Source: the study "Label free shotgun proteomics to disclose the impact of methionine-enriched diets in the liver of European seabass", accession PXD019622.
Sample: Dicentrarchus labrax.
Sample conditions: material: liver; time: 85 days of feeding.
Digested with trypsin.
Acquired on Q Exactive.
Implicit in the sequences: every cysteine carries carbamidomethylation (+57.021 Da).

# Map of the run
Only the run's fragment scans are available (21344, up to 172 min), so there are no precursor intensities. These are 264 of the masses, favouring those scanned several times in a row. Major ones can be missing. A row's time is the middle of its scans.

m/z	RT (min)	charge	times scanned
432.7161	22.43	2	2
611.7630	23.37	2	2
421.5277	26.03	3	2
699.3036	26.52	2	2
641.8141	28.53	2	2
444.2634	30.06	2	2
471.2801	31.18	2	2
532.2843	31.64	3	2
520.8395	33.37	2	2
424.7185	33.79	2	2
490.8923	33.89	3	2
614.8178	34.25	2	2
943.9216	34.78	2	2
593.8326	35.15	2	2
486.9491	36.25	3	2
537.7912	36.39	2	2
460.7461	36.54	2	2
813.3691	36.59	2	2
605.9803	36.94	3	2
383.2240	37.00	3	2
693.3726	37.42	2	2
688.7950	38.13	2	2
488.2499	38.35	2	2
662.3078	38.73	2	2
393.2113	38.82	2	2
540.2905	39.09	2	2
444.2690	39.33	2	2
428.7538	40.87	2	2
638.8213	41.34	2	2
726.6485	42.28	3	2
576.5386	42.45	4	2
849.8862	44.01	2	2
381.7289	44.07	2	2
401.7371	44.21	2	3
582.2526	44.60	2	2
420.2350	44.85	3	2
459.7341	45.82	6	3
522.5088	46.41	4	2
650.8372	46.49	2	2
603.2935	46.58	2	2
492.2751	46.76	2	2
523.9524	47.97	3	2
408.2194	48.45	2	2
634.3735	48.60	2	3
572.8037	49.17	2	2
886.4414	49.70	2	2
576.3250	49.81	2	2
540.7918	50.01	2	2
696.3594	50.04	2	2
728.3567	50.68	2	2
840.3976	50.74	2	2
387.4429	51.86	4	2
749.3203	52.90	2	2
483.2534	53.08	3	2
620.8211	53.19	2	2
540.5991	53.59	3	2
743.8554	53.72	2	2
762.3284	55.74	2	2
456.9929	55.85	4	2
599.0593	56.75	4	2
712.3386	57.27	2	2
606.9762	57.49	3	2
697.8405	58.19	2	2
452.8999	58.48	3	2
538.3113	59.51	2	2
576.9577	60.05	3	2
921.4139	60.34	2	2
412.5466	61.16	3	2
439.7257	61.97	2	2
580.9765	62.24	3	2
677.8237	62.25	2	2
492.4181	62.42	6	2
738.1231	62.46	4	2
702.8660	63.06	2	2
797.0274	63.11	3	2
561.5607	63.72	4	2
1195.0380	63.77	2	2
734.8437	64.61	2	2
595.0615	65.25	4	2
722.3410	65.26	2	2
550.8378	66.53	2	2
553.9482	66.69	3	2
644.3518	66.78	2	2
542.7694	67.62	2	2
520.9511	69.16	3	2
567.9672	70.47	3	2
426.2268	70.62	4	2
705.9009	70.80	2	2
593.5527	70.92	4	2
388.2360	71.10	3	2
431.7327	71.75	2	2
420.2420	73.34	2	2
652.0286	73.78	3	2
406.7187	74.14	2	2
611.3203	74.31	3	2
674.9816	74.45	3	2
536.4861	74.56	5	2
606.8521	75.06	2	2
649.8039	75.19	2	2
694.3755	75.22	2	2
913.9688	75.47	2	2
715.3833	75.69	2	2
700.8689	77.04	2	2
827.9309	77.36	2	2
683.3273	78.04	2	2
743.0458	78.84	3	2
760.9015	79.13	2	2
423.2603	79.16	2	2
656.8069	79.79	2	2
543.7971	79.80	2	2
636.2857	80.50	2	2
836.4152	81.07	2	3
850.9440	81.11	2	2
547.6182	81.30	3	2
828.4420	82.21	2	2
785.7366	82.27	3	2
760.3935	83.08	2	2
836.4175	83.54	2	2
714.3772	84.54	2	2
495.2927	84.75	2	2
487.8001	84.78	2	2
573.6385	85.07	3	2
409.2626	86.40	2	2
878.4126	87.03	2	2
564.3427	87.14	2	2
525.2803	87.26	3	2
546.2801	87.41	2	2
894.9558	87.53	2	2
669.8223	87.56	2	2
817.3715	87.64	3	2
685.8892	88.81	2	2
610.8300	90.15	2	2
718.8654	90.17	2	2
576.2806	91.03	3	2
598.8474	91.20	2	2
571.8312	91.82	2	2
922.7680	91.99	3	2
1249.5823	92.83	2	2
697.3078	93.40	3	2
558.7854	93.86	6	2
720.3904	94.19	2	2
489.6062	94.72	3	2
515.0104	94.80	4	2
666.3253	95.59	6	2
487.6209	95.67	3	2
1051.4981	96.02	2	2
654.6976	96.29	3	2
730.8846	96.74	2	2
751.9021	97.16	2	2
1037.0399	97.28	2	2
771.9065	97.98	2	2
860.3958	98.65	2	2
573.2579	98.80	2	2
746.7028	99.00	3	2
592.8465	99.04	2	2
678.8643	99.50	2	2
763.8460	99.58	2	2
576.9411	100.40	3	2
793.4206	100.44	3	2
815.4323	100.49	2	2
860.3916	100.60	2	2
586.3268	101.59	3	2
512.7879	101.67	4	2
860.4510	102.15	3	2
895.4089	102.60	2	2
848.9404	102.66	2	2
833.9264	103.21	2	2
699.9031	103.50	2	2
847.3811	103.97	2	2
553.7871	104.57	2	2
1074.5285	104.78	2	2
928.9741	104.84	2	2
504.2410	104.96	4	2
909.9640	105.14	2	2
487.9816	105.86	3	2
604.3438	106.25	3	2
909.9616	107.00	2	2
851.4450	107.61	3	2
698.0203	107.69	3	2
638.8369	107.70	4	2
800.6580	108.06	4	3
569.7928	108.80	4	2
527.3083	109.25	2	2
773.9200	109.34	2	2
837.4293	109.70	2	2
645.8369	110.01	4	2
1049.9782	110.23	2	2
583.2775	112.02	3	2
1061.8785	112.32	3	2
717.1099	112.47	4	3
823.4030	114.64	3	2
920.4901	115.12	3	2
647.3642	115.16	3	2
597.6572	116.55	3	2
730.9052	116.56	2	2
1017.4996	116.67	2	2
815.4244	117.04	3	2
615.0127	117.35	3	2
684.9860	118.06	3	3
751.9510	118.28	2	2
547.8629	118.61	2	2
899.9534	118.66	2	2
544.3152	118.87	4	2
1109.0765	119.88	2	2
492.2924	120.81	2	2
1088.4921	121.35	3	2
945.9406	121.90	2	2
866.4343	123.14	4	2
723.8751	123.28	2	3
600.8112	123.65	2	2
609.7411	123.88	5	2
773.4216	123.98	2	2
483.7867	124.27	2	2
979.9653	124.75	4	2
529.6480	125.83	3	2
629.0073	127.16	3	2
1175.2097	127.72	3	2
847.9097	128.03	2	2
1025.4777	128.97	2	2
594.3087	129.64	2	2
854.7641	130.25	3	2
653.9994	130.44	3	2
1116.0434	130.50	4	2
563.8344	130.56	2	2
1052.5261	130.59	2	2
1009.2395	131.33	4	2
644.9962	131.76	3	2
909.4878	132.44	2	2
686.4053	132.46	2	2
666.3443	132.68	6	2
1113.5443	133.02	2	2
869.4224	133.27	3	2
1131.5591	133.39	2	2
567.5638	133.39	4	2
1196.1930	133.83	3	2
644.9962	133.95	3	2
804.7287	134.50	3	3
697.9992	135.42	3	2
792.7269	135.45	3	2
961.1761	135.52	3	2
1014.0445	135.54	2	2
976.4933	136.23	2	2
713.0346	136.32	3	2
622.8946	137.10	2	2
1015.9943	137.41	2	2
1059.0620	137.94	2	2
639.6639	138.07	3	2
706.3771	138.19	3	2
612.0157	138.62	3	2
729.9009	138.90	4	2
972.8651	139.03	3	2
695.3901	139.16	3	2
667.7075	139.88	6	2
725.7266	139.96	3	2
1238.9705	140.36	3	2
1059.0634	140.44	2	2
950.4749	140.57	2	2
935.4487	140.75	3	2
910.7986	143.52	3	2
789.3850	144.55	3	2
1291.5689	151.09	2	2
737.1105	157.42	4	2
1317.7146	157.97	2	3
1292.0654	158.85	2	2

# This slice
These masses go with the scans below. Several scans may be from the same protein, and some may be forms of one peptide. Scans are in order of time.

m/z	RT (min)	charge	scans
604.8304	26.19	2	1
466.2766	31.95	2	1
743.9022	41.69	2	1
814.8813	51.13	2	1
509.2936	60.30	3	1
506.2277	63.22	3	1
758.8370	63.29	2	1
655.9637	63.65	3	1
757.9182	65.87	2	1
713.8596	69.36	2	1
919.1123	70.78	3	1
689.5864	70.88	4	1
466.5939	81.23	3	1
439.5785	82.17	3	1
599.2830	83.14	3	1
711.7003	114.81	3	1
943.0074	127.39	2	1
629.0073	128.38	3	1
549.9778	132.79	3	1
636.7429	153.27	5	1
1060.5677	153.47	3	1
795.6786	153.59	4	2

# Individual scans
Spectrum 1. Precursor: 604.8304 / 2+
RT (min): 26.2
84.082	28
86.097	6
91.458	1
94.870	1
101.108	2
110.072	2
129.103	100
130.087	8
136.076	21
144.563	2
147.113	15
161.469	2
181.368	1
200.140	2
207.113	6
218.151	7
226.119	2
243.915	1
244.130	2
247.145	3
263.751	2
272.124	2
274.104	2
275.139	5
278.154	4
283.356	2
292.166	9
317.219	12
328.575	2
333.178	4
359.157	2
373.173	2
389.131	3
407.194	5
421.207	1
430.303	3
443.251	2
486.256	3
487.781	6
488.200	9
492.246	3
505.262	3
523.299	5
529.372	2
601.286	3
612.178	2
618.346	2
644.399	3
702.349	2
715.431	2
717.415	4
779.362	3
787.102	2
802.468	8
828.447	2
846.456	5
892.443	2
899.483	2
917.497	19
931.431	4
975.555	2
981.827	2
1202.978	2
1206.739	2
Possible sequences:
- YKDSADVIVAK (high)
From: Protein disulfide-isomerase (PDI, U3LS30)
Peak annotations:
imm K-NH3 84.082
imm L/I 86.097
imm K 101.108
y1-H2O 129.103
y1-NH3 130.087
imm Y 136.076
y1 147.113
y2-H2O 200.140
y2 218.151
internal DSA 274.104
b2-NH3 275.139
b2 292.166
y3 317.219
internal SADV 373.173
internal DSAD 389.131
b3 407.194
y4 430.303
y10++ 523.299
y5 529.372
y6 644.399
y7 715.431
b7 779.362
y8 802.468
b8 892.443
y9-H2O 899.483
y9 917.497

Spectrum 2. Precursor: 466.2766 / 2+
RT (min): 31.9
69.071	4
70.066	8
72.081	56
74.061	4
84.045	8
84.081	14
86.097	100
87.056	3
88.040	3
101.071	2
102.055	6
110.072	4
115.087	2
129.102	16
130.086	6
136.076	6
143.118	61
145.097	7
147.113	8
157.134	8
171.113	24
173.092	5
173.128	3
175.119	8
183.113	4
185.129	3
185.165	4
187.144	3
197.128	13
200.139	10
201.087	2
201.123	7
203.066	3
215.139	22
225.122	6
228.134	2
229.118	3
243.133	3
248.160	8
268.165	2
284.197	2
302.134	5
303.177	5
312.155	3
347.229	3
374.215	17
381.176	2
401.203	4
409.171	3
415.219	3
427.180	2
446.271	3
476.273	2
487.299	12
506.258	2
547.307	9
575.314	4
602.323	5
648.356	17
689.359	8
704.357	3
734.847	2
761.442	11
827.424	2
Possible sequences:
- AVITAEVTK (high)
From: Methionine--tRNA ligase, cytoplasmic (mars1, A0A8C4E8Q1)
Peak annotations:
imm V 72.081
imm T 74.061
imm E-H2O 84.045
imm K-NH3 84.081
imm L/I 86.097
imm E 102.055
y1-H2O 129.102
y1-NH3 130.086
a2 143.118
internal TA-CO 145.097
y1 147.113
b2 171.113
internal TA 173.092
internal VT-CO 173.128
internal VT-H2O 183.113
internal IT-CO 187.144
internal IT-H2O 197.128
internal AE 201.087
internal VT 201.123
internal IT 215.139
internal EV 229.118
y2 248.160
b3 284.197
internal TAE 302.134
y3 347.229
internal TAEV 401.203
internal ITAE 415.219
y4 476.273
y5 547.307
y6 648.356
y7 761.442

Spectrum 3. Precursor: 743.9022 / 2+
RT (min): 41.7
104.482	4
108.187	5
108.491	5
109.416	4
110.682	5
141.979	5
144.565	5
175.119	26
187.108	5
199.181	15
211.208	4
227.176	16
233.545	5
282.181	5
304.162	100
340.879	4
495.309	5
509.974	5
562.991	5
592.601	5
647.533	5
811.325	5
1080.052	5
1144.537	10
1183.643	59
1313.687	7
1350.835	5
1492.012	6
Possible sequences:
- LLVSLSQGNRDER (fairly high)
From: Annexin (ANXA11B, E6ZHH6)
Peak annotations:
y1 175.119
internal VS 187.108
a2 199.181
b2 227.176
y2 304.162
y10-NH3 1144.537
b11 1183.643

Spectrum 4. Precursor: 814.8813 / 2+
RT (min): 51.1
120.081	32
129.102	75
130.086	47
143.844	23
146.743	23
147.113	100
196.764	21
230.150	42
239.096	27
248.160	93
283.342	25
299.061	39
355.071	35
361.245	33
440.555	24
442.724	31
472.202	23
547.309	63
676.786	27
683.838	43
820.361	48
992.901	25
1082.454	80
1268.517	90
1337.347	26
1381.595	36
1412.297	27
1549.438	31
Possible sequences:
- FDEGRNTFDGELTK (fairly high)
From: Protein disulfide-isomerase (PDI, U3LS30)
Peak annotations:
imm F 120.081
y1-H2O 129.102
y1-NH3 130.086
y1 147.113
y2-H2O 230.150
y2 248.160
y3 361.245
y5 547.309
y12++ 683.838
b7 820.361
b9 1082.454
b11 1268.517
b12 1381.595

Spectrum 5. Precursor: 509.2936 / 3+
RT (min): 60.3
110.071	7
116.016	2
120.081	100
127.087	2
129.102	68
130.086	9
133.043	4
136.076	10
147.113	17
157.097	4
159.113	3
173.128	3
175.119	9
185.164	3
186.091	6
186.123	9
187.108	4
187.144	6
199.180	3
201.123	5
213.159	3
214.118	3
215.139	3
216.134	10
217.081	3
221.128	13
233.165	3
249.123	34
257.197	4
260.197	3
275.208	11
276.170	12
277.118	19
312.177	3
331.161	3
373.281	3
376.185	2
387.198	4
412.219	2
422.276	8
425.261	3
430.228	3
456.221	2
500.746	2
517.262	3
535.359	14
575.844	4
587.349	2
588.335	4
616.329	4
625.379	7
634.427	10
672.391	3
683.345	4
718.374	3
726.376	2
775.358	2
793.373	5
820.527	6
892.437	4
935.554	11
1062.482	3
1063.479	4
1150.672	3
Possible sequences:
- FEVSKDSVVLFKK (high)
From: Protein disulfide-isomerase (PDI, U3LS30)
Peak annotations:
imm F 120.081
y1-H2O 129.102
y1-NH3 130.086
y1 147.113
internal VS-CO 159.113
internal VL-CO 185.164
internal VS 187.108
internal VL 213.159
internal SK 216.134
a2 249.123
y2-H2O 257.197
y2 275.208
internal FK 276.170
b2 277.118
internal SKD 331.161
b3 376.185
y3 422.276
internal VSKD 430.228
y4 535.359
y10++ 575.844
y11++ 625.379
y5 634.427
b7-H2O 775.358
b7 793.373
y7 820.527
b8 892.437
y8 935.554
y10 1150.672

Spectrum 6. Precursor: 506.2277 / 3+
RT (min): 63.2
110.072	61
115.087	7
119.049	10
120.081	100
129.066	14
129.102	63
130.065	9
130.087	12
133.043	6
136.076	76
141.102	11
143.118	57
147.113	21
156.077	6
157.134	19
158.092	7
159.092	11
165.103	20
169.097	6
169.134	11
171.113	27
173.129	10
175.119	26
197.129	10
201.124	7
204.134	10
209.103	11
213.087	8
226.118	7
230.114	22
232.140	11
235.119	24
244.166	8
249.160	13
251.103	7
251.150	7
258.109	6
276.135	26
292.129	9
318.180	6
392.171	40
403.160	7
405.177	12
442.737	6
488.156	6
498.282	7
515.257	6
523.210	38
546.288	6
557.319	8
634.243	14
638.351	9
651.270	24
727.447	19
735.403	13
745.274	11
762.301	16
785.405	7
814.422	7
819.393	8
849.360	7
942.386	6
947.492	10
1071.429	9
Possible sequences:
- AVFQEYQQMCGR (high)
From: Annexin (ANXA11B, E6ZHH6)
Peak annotations:
imm F 120.081
imm C(cam) 133.043
imm Y 136.076
a2 143.118
y1-NH3 158.092
b2 171.113
y1 175.119
internal QE-CO 230.114
y2 232.140
internal QE 258.109
internal FQ 276.135
internal YQ 292.129
b3 318.180
y3 392.171
internal FQE 405.177
y4 523.210
y5-NH3 634.243
y5 651.270
y6-NH3 762.301
y7 942.386
y8 1071.429

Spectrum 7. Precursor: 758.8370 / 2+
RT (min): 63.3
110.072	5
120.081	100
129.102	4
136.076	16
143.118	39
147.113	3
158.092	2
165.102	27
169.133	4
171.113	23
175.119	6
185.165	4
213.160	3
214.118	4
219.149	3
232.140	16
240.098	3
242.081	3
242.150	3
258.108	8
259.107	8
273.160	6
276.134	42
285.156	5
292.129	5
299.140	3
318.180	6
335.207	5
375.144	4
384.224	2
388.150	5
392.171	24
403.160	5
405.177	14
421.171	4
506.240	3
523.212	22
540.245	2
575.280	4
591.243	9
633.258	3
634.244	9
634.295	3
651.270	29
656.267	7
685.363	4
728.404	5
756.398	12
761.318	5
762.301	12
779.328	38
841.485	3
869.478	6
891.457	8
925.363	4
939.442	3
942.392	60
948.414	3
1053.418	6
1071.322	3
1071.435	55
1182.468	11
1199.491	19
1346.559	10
Same neutral mass as scan 6, in a different charge state and at about the same time. Recurring here: scan 6's b3, y1, y2, y3, y4, y5, y7 and y8.
Possible sequences:
- AVFQEYQQMCGR (high)
From: Annexin (ANXA11B, E6ZHH6)
Peak annotations:
imm F 120.081
imm Y 136.076
a2 143.118
y1-NH3 158.092
b2 171.113
y1 175.119
y2 232.140
internal QE-H2O 240.098
internal QE 258.108
internal FQ 276.134
internal YQ 292.129
b3 318.180
y3-NH3 375.144
y3 392.171
internal QEY-H2O 403.160
internal FQE 405.177
internal QEY 421.171
y4 523.212
b5 575.280
y9-H2O++ 591.243
y5-NH3 634.244
y5 651.270
y6-NH3 762.301
y6 779.328
y7-NH3 925.363
y7 942.392
y8-H2O 1053.418
y8 1071.435
y9-NH3 1182.468
y9 1199.491
y10 1346.559

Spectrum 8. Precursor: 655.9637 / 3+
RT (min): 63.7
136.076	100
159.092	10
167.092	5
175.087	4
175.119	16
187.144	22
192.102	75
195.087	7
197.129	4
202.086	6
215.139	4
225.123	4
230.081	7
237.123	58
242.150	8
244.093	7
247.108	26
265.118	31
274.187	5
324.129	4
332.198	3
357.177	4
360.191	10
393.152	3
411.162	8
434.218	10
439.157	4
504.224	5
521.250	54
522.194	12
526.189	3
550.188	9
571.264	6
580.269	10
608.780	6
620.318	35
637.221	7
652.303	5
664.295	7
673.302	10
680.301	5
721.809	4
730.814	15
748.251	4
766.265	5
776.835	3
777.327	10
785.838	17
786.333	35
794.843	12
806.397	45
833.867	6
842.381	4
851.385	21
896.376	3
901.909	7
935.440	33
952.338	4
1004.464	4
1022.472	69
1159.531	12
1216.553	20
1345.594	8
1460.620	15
Possible sequences:
- YTIQDEGHSEWVSCVR (high)
From: Small ribosomal subunit protein RACK1 (rack1, A0A8P4K825)
Peak annotations:
imm Y 136.076
imm W 159.092
internal GH-CO 167.092
y1 175.119
internal TI-CO 187.144
internal GH 195.087
internal TI-H2O 197.129
internal TI 215.139
a2 237.123
internal IQ 242.150
internal QD 244.093
b2-H2O 247.108
b2 265.118
y2 274.187
internal EGH 324.129
internal IQD 357.177
b3-H2O 360.191
internal EGHS 411.162
y3 434.218
internal DEGH 439.157
y4-NH3 504.224
y4 521.250
y9-H2O++ 571.264
y9++ 580.269
y10++ 608.780
y5 620.318
y11-H2O++ 664.295
y11++ 673.302
y12-H2O++ 721.809
y12++ 730.814
y13-H2O++ 785.838
y13-NH3++ 786.333
y13++ 794.843
y6 806.397
y14-H2O++ 842.381
y14++ 851.385
y15++ 901.909
y7 935.440
y8-H2O 1004.464
y8 1022.472
y9 1159.531
y10 1216.553
y11 1345.594
y12 1460.620

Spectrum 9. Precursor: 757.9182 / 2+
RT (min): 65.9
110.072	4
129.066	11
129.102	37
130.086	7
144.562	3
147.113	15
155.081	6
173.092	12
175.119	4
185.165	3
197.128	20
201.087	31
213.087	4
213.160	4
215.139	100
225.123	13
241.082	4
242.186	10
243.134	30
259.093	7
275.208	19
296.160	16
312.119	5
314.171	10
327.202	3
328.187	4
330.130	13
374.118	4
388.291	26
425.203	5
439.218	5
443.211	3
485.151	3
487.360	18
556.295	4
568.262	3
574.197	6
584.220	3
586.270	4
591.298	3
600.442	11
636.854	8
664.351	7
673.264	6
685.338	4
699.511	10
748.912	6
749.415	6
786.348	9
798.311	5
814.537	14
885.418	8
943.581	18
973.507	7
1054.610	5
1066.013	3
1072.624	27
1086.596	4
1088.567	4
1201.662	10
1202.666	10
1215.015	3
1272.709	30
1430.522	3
Possible sequences:
- EIAEEEDVLVLKK (high)
From: Protein disulfide-isomerase (PDI, U3LS30)
Peak annotations:
y1-H2O 129.102
y1-NH3 130.086
y1 147.113
internal AE-CO 173.092
internal VL-CO 185.165
internal AE 201.087
internal VL 213.160
a2 215.139
b2-H2O 225.123
internal EE-H2O 241.082
internal LK 242.186
b2 243.134
internal EE 259.093
y2 275.208
b3-H2O 296.160
internal AEE-H2O 312.119
b3 314.171
internal DVL 328.187
internal AEE 330.130
internal EED 374.118
y3 388.291
b4-H2O 425.203
b4 443.211
y4 487.360
y5 600.442
y11++ 636.854
y6 699.511
prec-H2O++ 748.912
prec-H2O++ isotope 749.415
b7-H2O 798.311
y7 814.537
y8 943.581
y9-H2O 1054.610
y9 1072.624
y10 1201.662
y10 isotope 1202.666
y11 1272.709

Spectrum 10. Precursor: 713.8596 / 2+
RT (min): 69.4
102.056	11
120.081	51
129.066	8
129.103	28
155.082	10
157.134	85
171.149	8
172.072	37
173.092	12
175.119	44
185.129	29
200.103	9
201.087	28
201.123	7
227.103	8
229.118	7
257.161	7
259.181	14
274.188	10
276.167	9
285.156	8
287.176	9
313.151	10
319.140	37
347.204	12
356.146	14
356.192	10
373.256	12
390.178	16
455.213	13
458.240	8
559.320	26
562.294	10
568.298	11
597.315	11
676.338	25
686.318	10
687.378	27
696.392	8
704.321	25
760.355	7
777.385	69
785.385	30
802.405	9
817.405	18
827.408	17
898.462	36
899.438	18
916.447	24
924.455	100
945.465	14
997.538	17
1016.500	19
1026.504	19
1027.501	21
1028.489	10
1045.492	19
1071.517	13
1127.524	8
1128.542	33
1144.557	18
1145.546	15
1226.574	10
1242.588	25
Possible sequences:
- AINGFFTNNTATR (high)
From: 26S proteasome non-ATPase regulatory subunit 3 (psmd3, A0A8P4GKF3)
Peak annotations:
imm F 120.081
internal TA-H2O 155.082
a2 157.134
internal NG 172.072
internal TA 173.092
y1 175.119
b2 185.129
y2 276.167
internal ING 285.156
internal NGF 319.140
y3 347.204
b4 356.192
y5 562.294
y6 676.338
y7-NH3 760.355
y7 777.385
y8 924.455
y9 1071.517
y10 1128.542
y11 1242.588

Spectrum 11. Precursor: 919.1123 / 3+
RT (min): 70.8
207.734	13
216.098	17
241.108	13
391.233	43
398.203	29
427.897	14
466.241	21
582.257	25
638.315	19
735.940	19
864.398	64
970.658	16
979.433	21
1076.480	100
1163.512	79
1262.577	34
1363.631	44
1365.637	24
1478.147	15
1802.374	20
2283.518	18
Possible sequences:
- TNHIGHTGFLNTVTVSPDGSLCASGGR (fairly high)
From: Small ribosomal subunit protein RACK1 (rack1, A0A8P4K825)
Peak annotations:
b2 216.098
b4 466.241
y12++ 582.257
b12-H2O++ 638.315
y9 864.398
y10 979.433
y11 1076.480
y12 1163.512
y13 1262.577
y14 1363.631

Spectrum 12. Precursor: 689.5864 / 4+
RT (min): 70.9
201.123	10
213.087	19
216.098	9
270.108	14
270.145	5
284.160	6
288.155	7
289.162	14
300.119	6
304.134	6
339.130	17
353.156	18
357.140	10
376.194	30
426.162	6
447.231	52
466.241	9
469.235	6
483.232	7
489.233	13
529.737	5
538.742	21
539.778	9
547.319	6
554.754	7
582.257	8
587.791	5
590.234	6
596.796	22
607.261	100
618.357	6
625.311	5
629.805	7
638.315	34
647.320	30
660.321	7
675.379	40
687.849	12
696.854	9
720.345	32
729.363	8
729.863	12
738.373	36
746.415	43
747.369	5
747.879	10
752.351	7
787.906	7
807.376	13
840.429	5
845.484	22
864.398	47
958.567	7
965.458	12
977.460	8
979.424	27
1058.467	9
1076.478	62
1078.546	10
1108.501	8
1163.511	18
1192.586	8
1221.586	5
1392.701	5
Same neutral mass as scan 11, at another charge and at about the same time. Shared peaks include scan 11's b2, b4, y9, y10, y11, y12 and y12++.
Possible sequences:
- TNHIGHTGFLNTVTVSPDGSLCASGGR (high)
From: Small ribosomal subunit protein RACK1 (rack1, A0A8P4K825)
Peak annotations:
internal TV 201.123
internal PD 213.087
b2 216.098
internal PDG 270.108
internal TVS-H2O 270.145
internal VSP 284.160
internal TVS 288.155
y3 289.162
internal SPD 300.119
y6++ 304.134
b3 353.156
internal SPDG 357.140
y4 376.194
y5 447.231
b4 466.241
b9++ 483.232
y11-H2O++ 529.737
y11++ 538.742
b10++ 539.778
y12++ 582.257
b11-H2O++ 587.791
y6-NH3 590.234
b11++ 596.796
y6 607.261
b12-H2O++ 638.315
b12++ 647.320
b6 660.321
b13-H2O++ 687.849
b13++ 696.854
y7 720.345
b14-H2O++ 738.373
b15-H2O++ 787.906
y8 807.376
b16++ 840.429
y9 864.398
b9 965.458
y10 979.424
y11-H2O 1058.467
y11 1076.478
b10 1078.546
y12 1163.511
b11 1192.586
b13 1392.701

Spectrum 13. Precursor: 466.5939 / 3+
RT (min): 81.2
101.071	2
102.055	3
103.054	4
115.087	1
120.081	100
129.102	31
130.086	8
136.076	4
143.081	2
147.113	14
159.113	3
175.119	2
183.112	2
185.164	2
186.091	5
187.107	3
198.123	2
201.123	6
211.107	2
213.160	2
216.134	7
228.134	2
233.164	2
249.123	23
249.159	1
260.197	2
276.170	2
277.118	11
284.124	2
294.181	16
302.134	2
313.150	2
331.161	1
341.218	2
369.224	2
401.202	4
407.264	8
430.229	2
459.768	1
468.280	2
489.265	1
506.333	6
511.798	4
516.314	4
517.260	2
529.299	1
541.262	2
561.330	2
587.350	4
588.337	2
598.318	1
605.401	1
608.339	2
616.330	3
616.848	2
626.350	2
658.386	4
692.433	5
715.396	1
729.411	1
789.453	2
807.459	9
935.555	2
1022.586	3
Relative to scan 5, the neutral mass is about 128.10 Da lighter. Shared peaks include that scan's b2 and y1. Moved by the same mass: scan 5's y3 to 294.181 (y2 here), y4 to 407.264 (y3 here), y5 to 506.333 (y4 here), y7 to 692.433 (y6 here), y8 to 807.459 (y7 here).
Possible sequences:
- FEVSKDSVVLFK (high)
From: Protein disulfide-isomerase (PDI, U3LS30)
Peak annotations:
imm E 102.055
imm F 120.081
y1-H2O 129.102
y1-NH3 130.086
y1 147.113
internal VS-CO 159.113
internal VL-CO 185.164
internal VS 187.107
internal SK-H2O 198.123
internal VL 213.160
internal SK 216.134
a2 249.123
y2-H2O 276.170
b2 277.118
internal DSV-H2O 284.124
y2 294.181
internal DSV 302.134
internal SKD-H2O 313.150
internal SKD 331.161
internal DSVV 401.202
y3 407.264
internal VSKD 430.229
y8-NH3++ 459.768
y8++ 468.280
y4 506.333
y9++ 511.798
y10++ 561.330
y5 605.401
y11-H2O++ 616.848
y6 692.433
y7-H2O 789.453
y7 807.459
y8 935.555
y9 1022.586
Likely interfering peptide: VQLPSTLAAGAQLK, charge 3, m/z 466.28; its peaks: b2 228.134, y2 260.197, b3 341.218, y5 516.314, y6 587.350, b6 626.350, y7 658.386

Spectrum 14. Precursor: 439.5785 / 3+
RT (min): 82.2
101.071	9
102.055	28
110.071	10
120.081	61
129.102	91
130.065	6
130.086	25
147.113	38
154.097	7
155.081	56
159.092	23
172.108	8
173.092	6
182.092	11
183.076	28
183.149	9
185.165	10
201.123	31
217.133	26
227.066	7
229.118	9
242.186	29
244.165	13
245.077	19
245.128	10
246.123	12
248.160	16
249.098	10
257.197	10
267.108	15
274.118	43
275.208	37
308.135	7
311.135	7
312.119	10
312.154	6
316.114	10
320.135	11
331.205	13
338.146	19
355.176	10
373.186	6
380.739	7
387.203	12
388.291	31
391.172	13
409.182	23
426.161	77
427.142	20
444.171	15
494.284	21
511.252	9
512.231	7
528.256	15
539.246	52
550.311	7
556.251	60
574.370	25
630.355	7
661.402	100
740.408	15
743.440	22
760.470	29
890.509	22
Possible sequences:
- QAEDIVSWLKK (high)
From: Protein disulfide-isomerase (PDI, U3LS30)
Peak annotations:
a1 101.071
imm E 102.055
y1-H2O 129.102
y1-NH3 130.086
y1 147.113
imm W 159.092
a2 172.108
b2-H2O 182.092
b2-NH3 183.076
internal DI-CO 201.123
internal ED-H2O 227.066
internal DI 229.118
internal LK 242.186
internal ED 245.077
internal SW-CO 246.123
y2-H2O 257.197
internal SW 274.118
y2 275.208
b3-H2O 311.135
b3-NH3 312.119
internal AED 316.114
y5++ 331.205
internal VSW-H2O 355.176
internal VSW 373.186
y6++ 380.739
internal SWL 387.203
y3 388.291
b4-H2O 426.161
b4-NH3 427.142
b4 444.171
b5-H2O 539.246
y9-H2O++ 550.311
y4 574.370
y5 661.402
y6-NH3 743.440
y6 760.470
Likely interfering peptide: EHAAFPLPFIRPETK, charge 4, m/z 438.99; its peaks: y2 248.160, b2 267.108, b3 338.146, b4 409.182, b5 556.251, y5 630.355, y7 890.509

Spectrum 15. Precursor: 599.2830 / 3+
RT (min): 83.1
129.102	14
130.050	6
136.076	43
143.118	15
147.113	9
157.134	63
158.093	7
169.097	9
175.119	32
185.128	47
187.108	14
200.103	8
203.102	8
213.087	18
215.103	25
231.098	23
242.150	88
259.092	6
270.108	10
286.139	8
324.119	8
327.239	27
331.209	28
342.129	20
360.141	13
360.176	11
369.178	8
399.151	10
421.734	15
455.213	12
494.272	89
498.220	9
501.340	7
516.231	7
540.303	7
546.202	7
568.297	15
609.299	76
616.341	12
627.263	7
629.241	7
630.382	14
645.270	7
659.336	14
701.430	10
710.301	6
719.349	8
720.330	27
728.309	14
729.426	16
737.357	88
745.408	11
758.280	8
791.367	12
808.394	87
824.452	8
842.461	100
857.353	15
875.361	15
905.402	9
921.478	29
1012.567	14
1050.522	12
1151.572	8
Possible sequences:
- VDATEETELAQDYGVR (high)
From: Protein disulfide-isomerase (PDI, U3LS30)
Peak annotations:
imm Y 136.076
internal LA-CO 157.134
y1-NH3 158.093
y1 175.119
internal LA 185.128
a2 187.108
internal AQ 200.103
internal TE-CO 203.102
internal TE-H2O 213.087
b2 215.103
internal TE 231.098
internal EE 259.092
b3 286.139
y3 331.209
internal TEE-H2O 342.129
internal TEE 360.141
y6-H2O++ 360.176
y6++ 369.178
y4 494.272
b5-H2O 498.220
b5 516.231
y5 609.299
b6-H2O 627.263
b6 645.270
y6-H2O 719.349
y6-NH3 720.330
b7-H2O 728.309
y6 737.357
y14++ 791.367
y7 808.394
b8-H2O 857.353
b8 875.361
y8 921.478
y9 1050.522
y10 1151.572

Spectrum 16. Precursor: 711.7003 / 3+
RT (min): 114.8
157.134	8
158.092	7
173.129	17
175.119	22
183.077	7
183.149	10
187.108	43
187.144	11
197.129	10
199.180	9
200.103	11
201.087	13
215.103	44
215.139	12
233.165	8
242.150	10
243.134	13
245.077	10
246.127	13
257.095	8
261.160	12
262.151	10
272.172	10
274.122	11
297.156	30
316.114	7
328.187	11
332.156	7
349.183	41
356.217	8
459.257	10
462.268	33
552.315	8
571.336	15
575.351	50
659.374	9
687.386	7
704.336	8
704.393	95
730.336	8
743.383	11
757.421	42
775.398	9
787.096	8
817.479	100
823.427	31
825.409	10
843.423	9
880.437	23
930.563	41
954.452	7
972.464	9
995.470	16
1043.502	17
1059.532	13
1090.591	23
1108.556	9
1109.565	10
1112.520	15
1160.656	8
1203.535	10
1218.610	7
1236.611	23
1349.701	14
Possible sequences:
- EAIKGAGTDEACLIEILSSR (high)
From: Annexin (ANXA11B, E6ZHH6)
Peak annotations:
y1-NH3 158.092
y1 175.119
b2-H2O 183.077
b2 201.087
internal IE-CO 215.139
internal IE 243.134
internal DE 245.077
internal CL-CO 246.127
y2 262.151
internal CL 274.122
internal DEA 316.114
y3-NH3 332.156
y3 349.183
internal LIE 356.217
y4 462.268
b6-H2O 552.315
y5 575.351
y6 704.393
y7 817.479
b9-H2O 825.409
b9 843.423
y8 930.563
b10-H2O 954.452
b10 972.464
b11 1043.502
y9 1090.591
b12 1203.535

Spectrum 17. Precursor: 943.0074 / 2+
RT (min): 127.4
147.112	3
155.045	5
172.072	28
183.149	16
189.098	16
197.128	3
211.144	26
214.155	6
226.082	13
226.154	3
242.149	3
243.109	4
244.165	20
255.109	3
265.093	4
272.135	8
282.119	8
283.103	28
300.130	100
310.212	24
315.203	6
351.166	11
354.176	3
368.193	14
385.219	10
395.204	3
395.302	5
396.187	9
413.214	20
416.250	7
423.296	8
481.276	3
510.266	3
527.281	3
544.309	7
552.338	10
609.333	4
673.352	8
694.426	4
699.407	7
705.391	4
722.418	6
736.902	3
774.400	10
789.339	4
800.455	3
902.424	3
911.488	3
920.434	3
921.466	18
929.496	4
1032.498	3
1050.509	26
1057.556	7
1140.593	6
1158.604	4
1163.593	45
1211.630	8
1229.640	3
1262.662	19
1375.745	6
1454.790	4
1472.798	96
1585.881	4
Possible sequences:
- GNQLPLVIEFTEQTAPK (high)
From: Protein disulfide-isomerase (PDI, U3LS30)
Peak annotations:
y1 147.112
b2-NH3 155.045
b2 172.072
internal LP-CO 183.149
internal LP 211.144
internal QL-CO 214.155
y2-H2O 226.154
internal QL 242.149
internal NQ 243.109
y2 244.165
a3 272.135
b3-H2O 282.119
b3-NH3 283.103
b3 300.130
internal PLV 310.212
y3 315.203
a4 385.219
b4-H2O 395.204
b4-NH3 396.187
b4 413.214
y4 416.250
internal LPLV 423.296
b5 510.266
y5-NH3 527.281
y5 544.309
internal PLVIE 552.338
y6 673.352
a7 694.426
internal PLVIEF 699.407
b7-NH3 705.391
b7 722.418
y13++ 736.902
y7 774.400
y8 921.466
y9-H2O 1032.498
y9 1050.509
y10 1163.593
y11 1262.662
y12 1375.745
y13-H2O 1454.790
y13 1472.798
y14 1585.881

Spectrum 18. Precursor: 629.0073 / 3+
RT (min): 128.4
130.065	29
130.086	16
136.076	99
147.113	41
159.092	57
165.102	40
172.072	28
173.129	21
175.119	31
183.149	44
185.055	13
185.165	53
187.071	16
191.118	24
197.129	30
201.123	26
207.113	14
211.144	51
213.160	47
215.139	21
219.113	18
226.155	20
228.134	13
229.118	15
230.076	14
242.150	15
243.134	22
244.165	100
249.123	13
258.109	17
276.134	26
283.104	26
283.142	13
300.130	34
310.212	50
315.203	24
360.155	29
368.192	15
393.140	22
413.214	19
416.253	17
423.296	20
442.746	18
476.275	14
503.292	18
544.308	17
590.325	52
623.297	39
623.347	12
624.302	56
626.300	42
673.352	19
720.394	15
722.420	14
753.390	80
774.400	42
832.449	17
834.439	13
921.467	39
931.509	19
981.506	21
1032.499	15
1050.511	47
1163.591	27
Same neutral mass as scan 17, in a different charge state. Shared peaks include that scan's y3, y4, y5, y6, y7, y8, y9 and y10.
Possible sequences:
- GNQLPLVIEFTEQTAPK (high)
From: Protein disulfide-isomerase (PDI, U3LS30)
Peak annotations:
y1-NH3 130.086
y1 147.113
b2 172.072
y2-H2O 226.155
y2 244.165
b3-NH3 283.104
b3 300.130
internal PLV 310.212
y3 315.203
b4 413.214
y4 416.253
internal LPLV 423.296
y5 544.308
b6 623.347
y6 673.352
b7 722.420
y7 774.400
y8 921.467
y9-H2O 1032.499
y9 1050.511
y10 1163.591

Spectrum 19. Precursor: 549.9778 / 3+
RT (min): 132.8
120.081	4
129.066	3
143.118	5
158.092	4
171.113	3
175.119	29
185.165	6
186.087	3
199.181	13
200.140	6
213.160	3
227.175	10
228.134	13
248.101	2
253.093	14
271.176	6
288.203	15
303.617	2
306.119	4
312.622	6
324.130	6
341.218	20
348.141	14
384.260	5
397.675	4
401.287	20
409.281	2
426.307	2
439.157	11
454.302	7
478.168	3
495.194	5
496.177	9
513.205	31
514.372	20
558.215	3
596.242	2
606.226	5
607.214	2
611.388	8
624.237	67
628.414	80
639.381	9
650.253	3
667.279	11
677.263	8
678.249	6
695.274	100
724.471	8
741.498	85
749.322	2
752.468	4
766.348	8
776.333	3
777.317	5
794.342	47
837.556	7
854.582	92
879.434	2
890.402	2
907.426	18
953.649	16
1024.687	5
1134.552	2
Possible sequences:
- HDADGQAVLLNLLLR (high)
From: 26S proteasome non-ATPase regulatory subunit 3 (psmd3, A0A8P4GKF3)
Peak annotations:
internal AV-CO 143.118
y1-NH3 158.092
internal AV 171.113
y1 175.119
internal VL-CO 185.165
internal GQ 186.087
internal LL-CO 199.181
internal LN-CO 200.140
internal VL 213.160
internal LL 227.175
internal LN 228.134
b2 253.093
y2-NH3 271.176
y2 288.203
b6-H2O++ 303.617
b3-H2O 306.119
b6++ 312.622
b3 324.130
internal LLN 341.218
b7++ 348.141
y3-NH3 384.260
b8++ 397.675
y3 401.287
b4 439.157
internal LLNL 454.302
b5-H2O 478.168
b5 496.177
y4 514.372
a6 596.242
b6-H2O 606.226
b6-NH3 607.214
y5-NH3 611.388
b6 624.237
y5 628.414
a7 667.279
b7-H2O 677.263
b7-NH3 678.249
b7 695.274
y6-NH3 724.471
y6 741.498
a8 766.348
b8-H2O 776.333
b8-NH3 777.317
b8 794.342
y7-NH3 837.556
y7 854.582
a9 879.434
b9-NH3 890.402
b9 907.426
y8 953.649
y9 1024.687
b11 1134.552

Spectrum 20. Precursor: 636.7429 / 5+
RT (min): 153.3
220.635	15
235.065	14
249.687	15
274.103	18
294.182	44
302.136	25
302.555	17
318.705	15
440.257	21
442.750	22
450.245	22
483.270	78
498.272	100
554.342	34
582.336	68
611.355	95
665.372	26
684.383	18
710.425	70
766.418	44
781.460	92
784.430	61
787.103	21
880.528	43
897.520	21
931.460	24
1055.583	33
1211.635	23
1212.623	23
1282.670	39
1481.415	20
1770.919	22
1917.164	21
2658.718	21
Possible sequences:
- RTGPAVTTLSAVTEAESLIADSEVAVIGFFK (fairly high)
From: Protein disulfide-isomerase (PDI, U3LS30)
Peak annotations:
internal ADS 274.103
y2 294.182
internal TEA 302.136
b9-H2O++ 440.257
b5 483.270
y4 498.272
a6 554.342
b6 582.336
y5 611.355
b7-H2O 665.372
y6 710.425
b8-H2O 766.418
y7 781.460
b8 784.430
y8 880.528
b9 897.520
b11 1055.583
y11 1211.635
y12 1282.670

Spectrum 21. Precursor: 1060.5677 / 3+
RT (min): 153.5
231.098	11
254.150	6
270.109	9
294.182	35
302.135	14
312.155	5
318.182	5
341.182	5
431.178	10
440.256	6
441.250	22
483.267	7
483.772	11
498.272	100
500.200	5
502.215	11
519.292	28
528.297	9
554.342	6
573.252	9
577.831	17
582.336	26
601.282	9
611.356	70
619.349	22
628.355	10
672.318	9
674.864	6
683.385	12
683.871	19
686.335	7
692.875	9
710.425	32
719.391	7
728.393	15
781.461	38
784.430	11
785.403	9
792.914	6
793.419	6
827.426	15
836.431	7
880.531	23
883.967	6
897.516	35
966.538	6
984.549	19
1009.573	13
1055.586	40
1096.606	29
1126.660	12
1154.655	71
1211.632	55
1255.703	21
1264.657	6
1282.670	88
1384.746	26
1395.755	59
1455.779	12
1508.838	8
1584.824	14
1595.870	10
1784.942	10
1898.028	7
Same neutral mass as scan 20, at another charge and at about the same time. Recurring here: scan 20's y2, y4, y5, y6, y7, y8, y11 and y12.
Possible sequences:
- RTGPAVTTLSAVTEAESLIADSEVAVIGFFK (high)
From: Protein disulfide-isomerase (PDI, U3LS30)
Peak annotations:
internal TE 231.098
y2 294.182
internal TEA 302.135
internal IGF 318.182
internal TEAE 431.178
b9-H2O++ 440.256
y3 441.250
b5 483.267
b10-H2O++ 483.772
y4 498.272
b11-H2O++ 519.292
b11++ 528.297
a6 554.342
b12++ 577.831
b6 582.336
y5 611.356
b13-H2O++ 619.349
b13++ 628.355
b7 683.385
b14-H2O++ 683.871
b14++ 692.875
y6 710.425
b15-H2O++ 719.391
b15++ 728.393
y7 781.461
b8 784.430
b16++ 792.914
b16++ isotope 793.419
b17-H2O++ 827.426
b17++ 836.431
y8 880.531
b18-H2O++ 883.967
b9 897.516
b10-H2O 966.538
b10 984.549
y9 1009.573
b11 1055.586
y10 1096.606
a12 1126.660
b12 1154.655
y11 1211.632
b13 1255.703
y12-H2O 1264.657
y12 1282.670
b14 1384.746
y13 1395.755
b15 1455.779
y14 1508.838
b16 1584.824
y15 1595.870
b18 1784.942
b19 1898.028

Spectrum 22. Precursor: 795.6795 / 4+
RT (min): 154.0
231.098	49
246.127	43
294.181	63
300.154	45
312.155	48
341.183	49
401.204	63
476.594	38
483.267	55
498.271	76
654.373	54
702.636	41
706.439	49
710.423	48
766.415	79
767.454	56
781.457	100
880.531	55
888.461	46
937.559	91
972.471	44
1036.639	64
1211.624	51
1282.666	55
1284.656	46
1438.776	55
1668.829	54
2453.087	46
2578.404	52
The same neutral mass as scan 21, in a different charge state. Shared peaks include that scan's b5, y2, y4, y6, y7, y8, y11 and y12.
Possible sequences:
- RTGPAVTTLSAVTEAESLIADSEVAVIGFFK (fairly high)
From: Protein disulfide-isomerase (PDI, U3LS30)
Peak annotations:
y2 294.181
internal IAD 300.154
internal AVTE 401.204
b5 483.267
y4 498.271
y6 710.423
b8-H2O 766.415
y7 781.457
y8 880.531
y11 1211.624
y12 1282.666

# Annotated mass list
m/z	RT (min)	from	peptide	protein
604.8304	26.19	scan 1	YKDSADVIVAK	PDI
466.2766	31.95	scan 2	AVITAEVTK	mars1
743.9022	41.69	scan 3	LLVSLSQGNRDER	ANXA11B
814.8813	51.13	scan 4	FDEGRNTFDGELTK	PDI
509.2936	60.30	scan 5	FEVSKDSVVLFKK	PDI
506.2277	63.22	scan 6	AVFQEYQQMCGR	ANXA11B
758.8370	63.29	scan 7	AVFQEYQQMCGR	ANXA11B
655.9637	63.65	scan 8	YTIQDEGHSEWVSCVR	rack1
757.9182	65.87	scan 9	EIAEEEDVLVLKK	PDI
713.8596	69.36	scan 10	AINGFFTNNTATR	psmd3
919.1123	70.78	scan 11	TNHIGHTGFLNTVTVSPDGSLCASGGR	rack1
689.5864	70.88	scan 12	TNHIGHTGFLNTVTVSPDGSLCASGGR	rack1
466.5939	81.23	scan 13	FEVSKDSVVLFK	PDI
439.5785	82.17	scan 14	QAEDIVSWLKK	PDI
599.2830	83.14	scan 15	VDATEETELAQDYGVR	PDI
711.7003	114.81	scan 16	EAIKGAGTDEACLIEILSSR	ANXA11B
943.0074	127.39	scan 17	GNQLPLVIEFTEQTAPK	PDI
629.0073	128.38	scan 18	GNQLPLVIEFTEQTAPK	PDI
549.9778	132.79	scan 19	HDADGQAVLLNLLLR	psmd3
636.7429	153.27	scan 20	RTGPAVTTLSAVTEAESLIADSEVAVIGFFK	PDI
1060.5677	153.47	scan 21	RTGPAVTTLSAVTEAESLIADSEVAVIGFFK	PDI
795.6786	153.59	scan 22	RTGPAVTTLSAVTEAESLIADSEVAVIGFFK	PDI

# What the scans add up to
- Scans 1, 4, 5, 9, 13, 14, 15, 17, 18, 20, 21 and 22: 9 peptides of Protein disulfide-isomerase (PDI, U3LS30). These scans cover residues 17-29, 80-95, 119-160, 194-220, 229-245 and 412-422 of its 513 residues.
- Scans 3, 6, 7 and 16: 3 peptides of Annexin (ANXA11B, E6ZHH6). These scans cover residues 282-301, 336-348 and 392-403 of its 504 residues.
- Scans 8, 11 and 12: 2 peptides of Small ribosomal subunit protein RACK1 (rack1, A0A8P4K825). These scans cover residues 207-222 and 253-279 of its 384 residues.
- Scans 10 and 19: 2 peptides of 26S proteasome non-ATPase regulatory subunit 3 (psmd3, A0A8P4GKF3). These scans cover residues 98-110 and 225-239 of its 517 residues.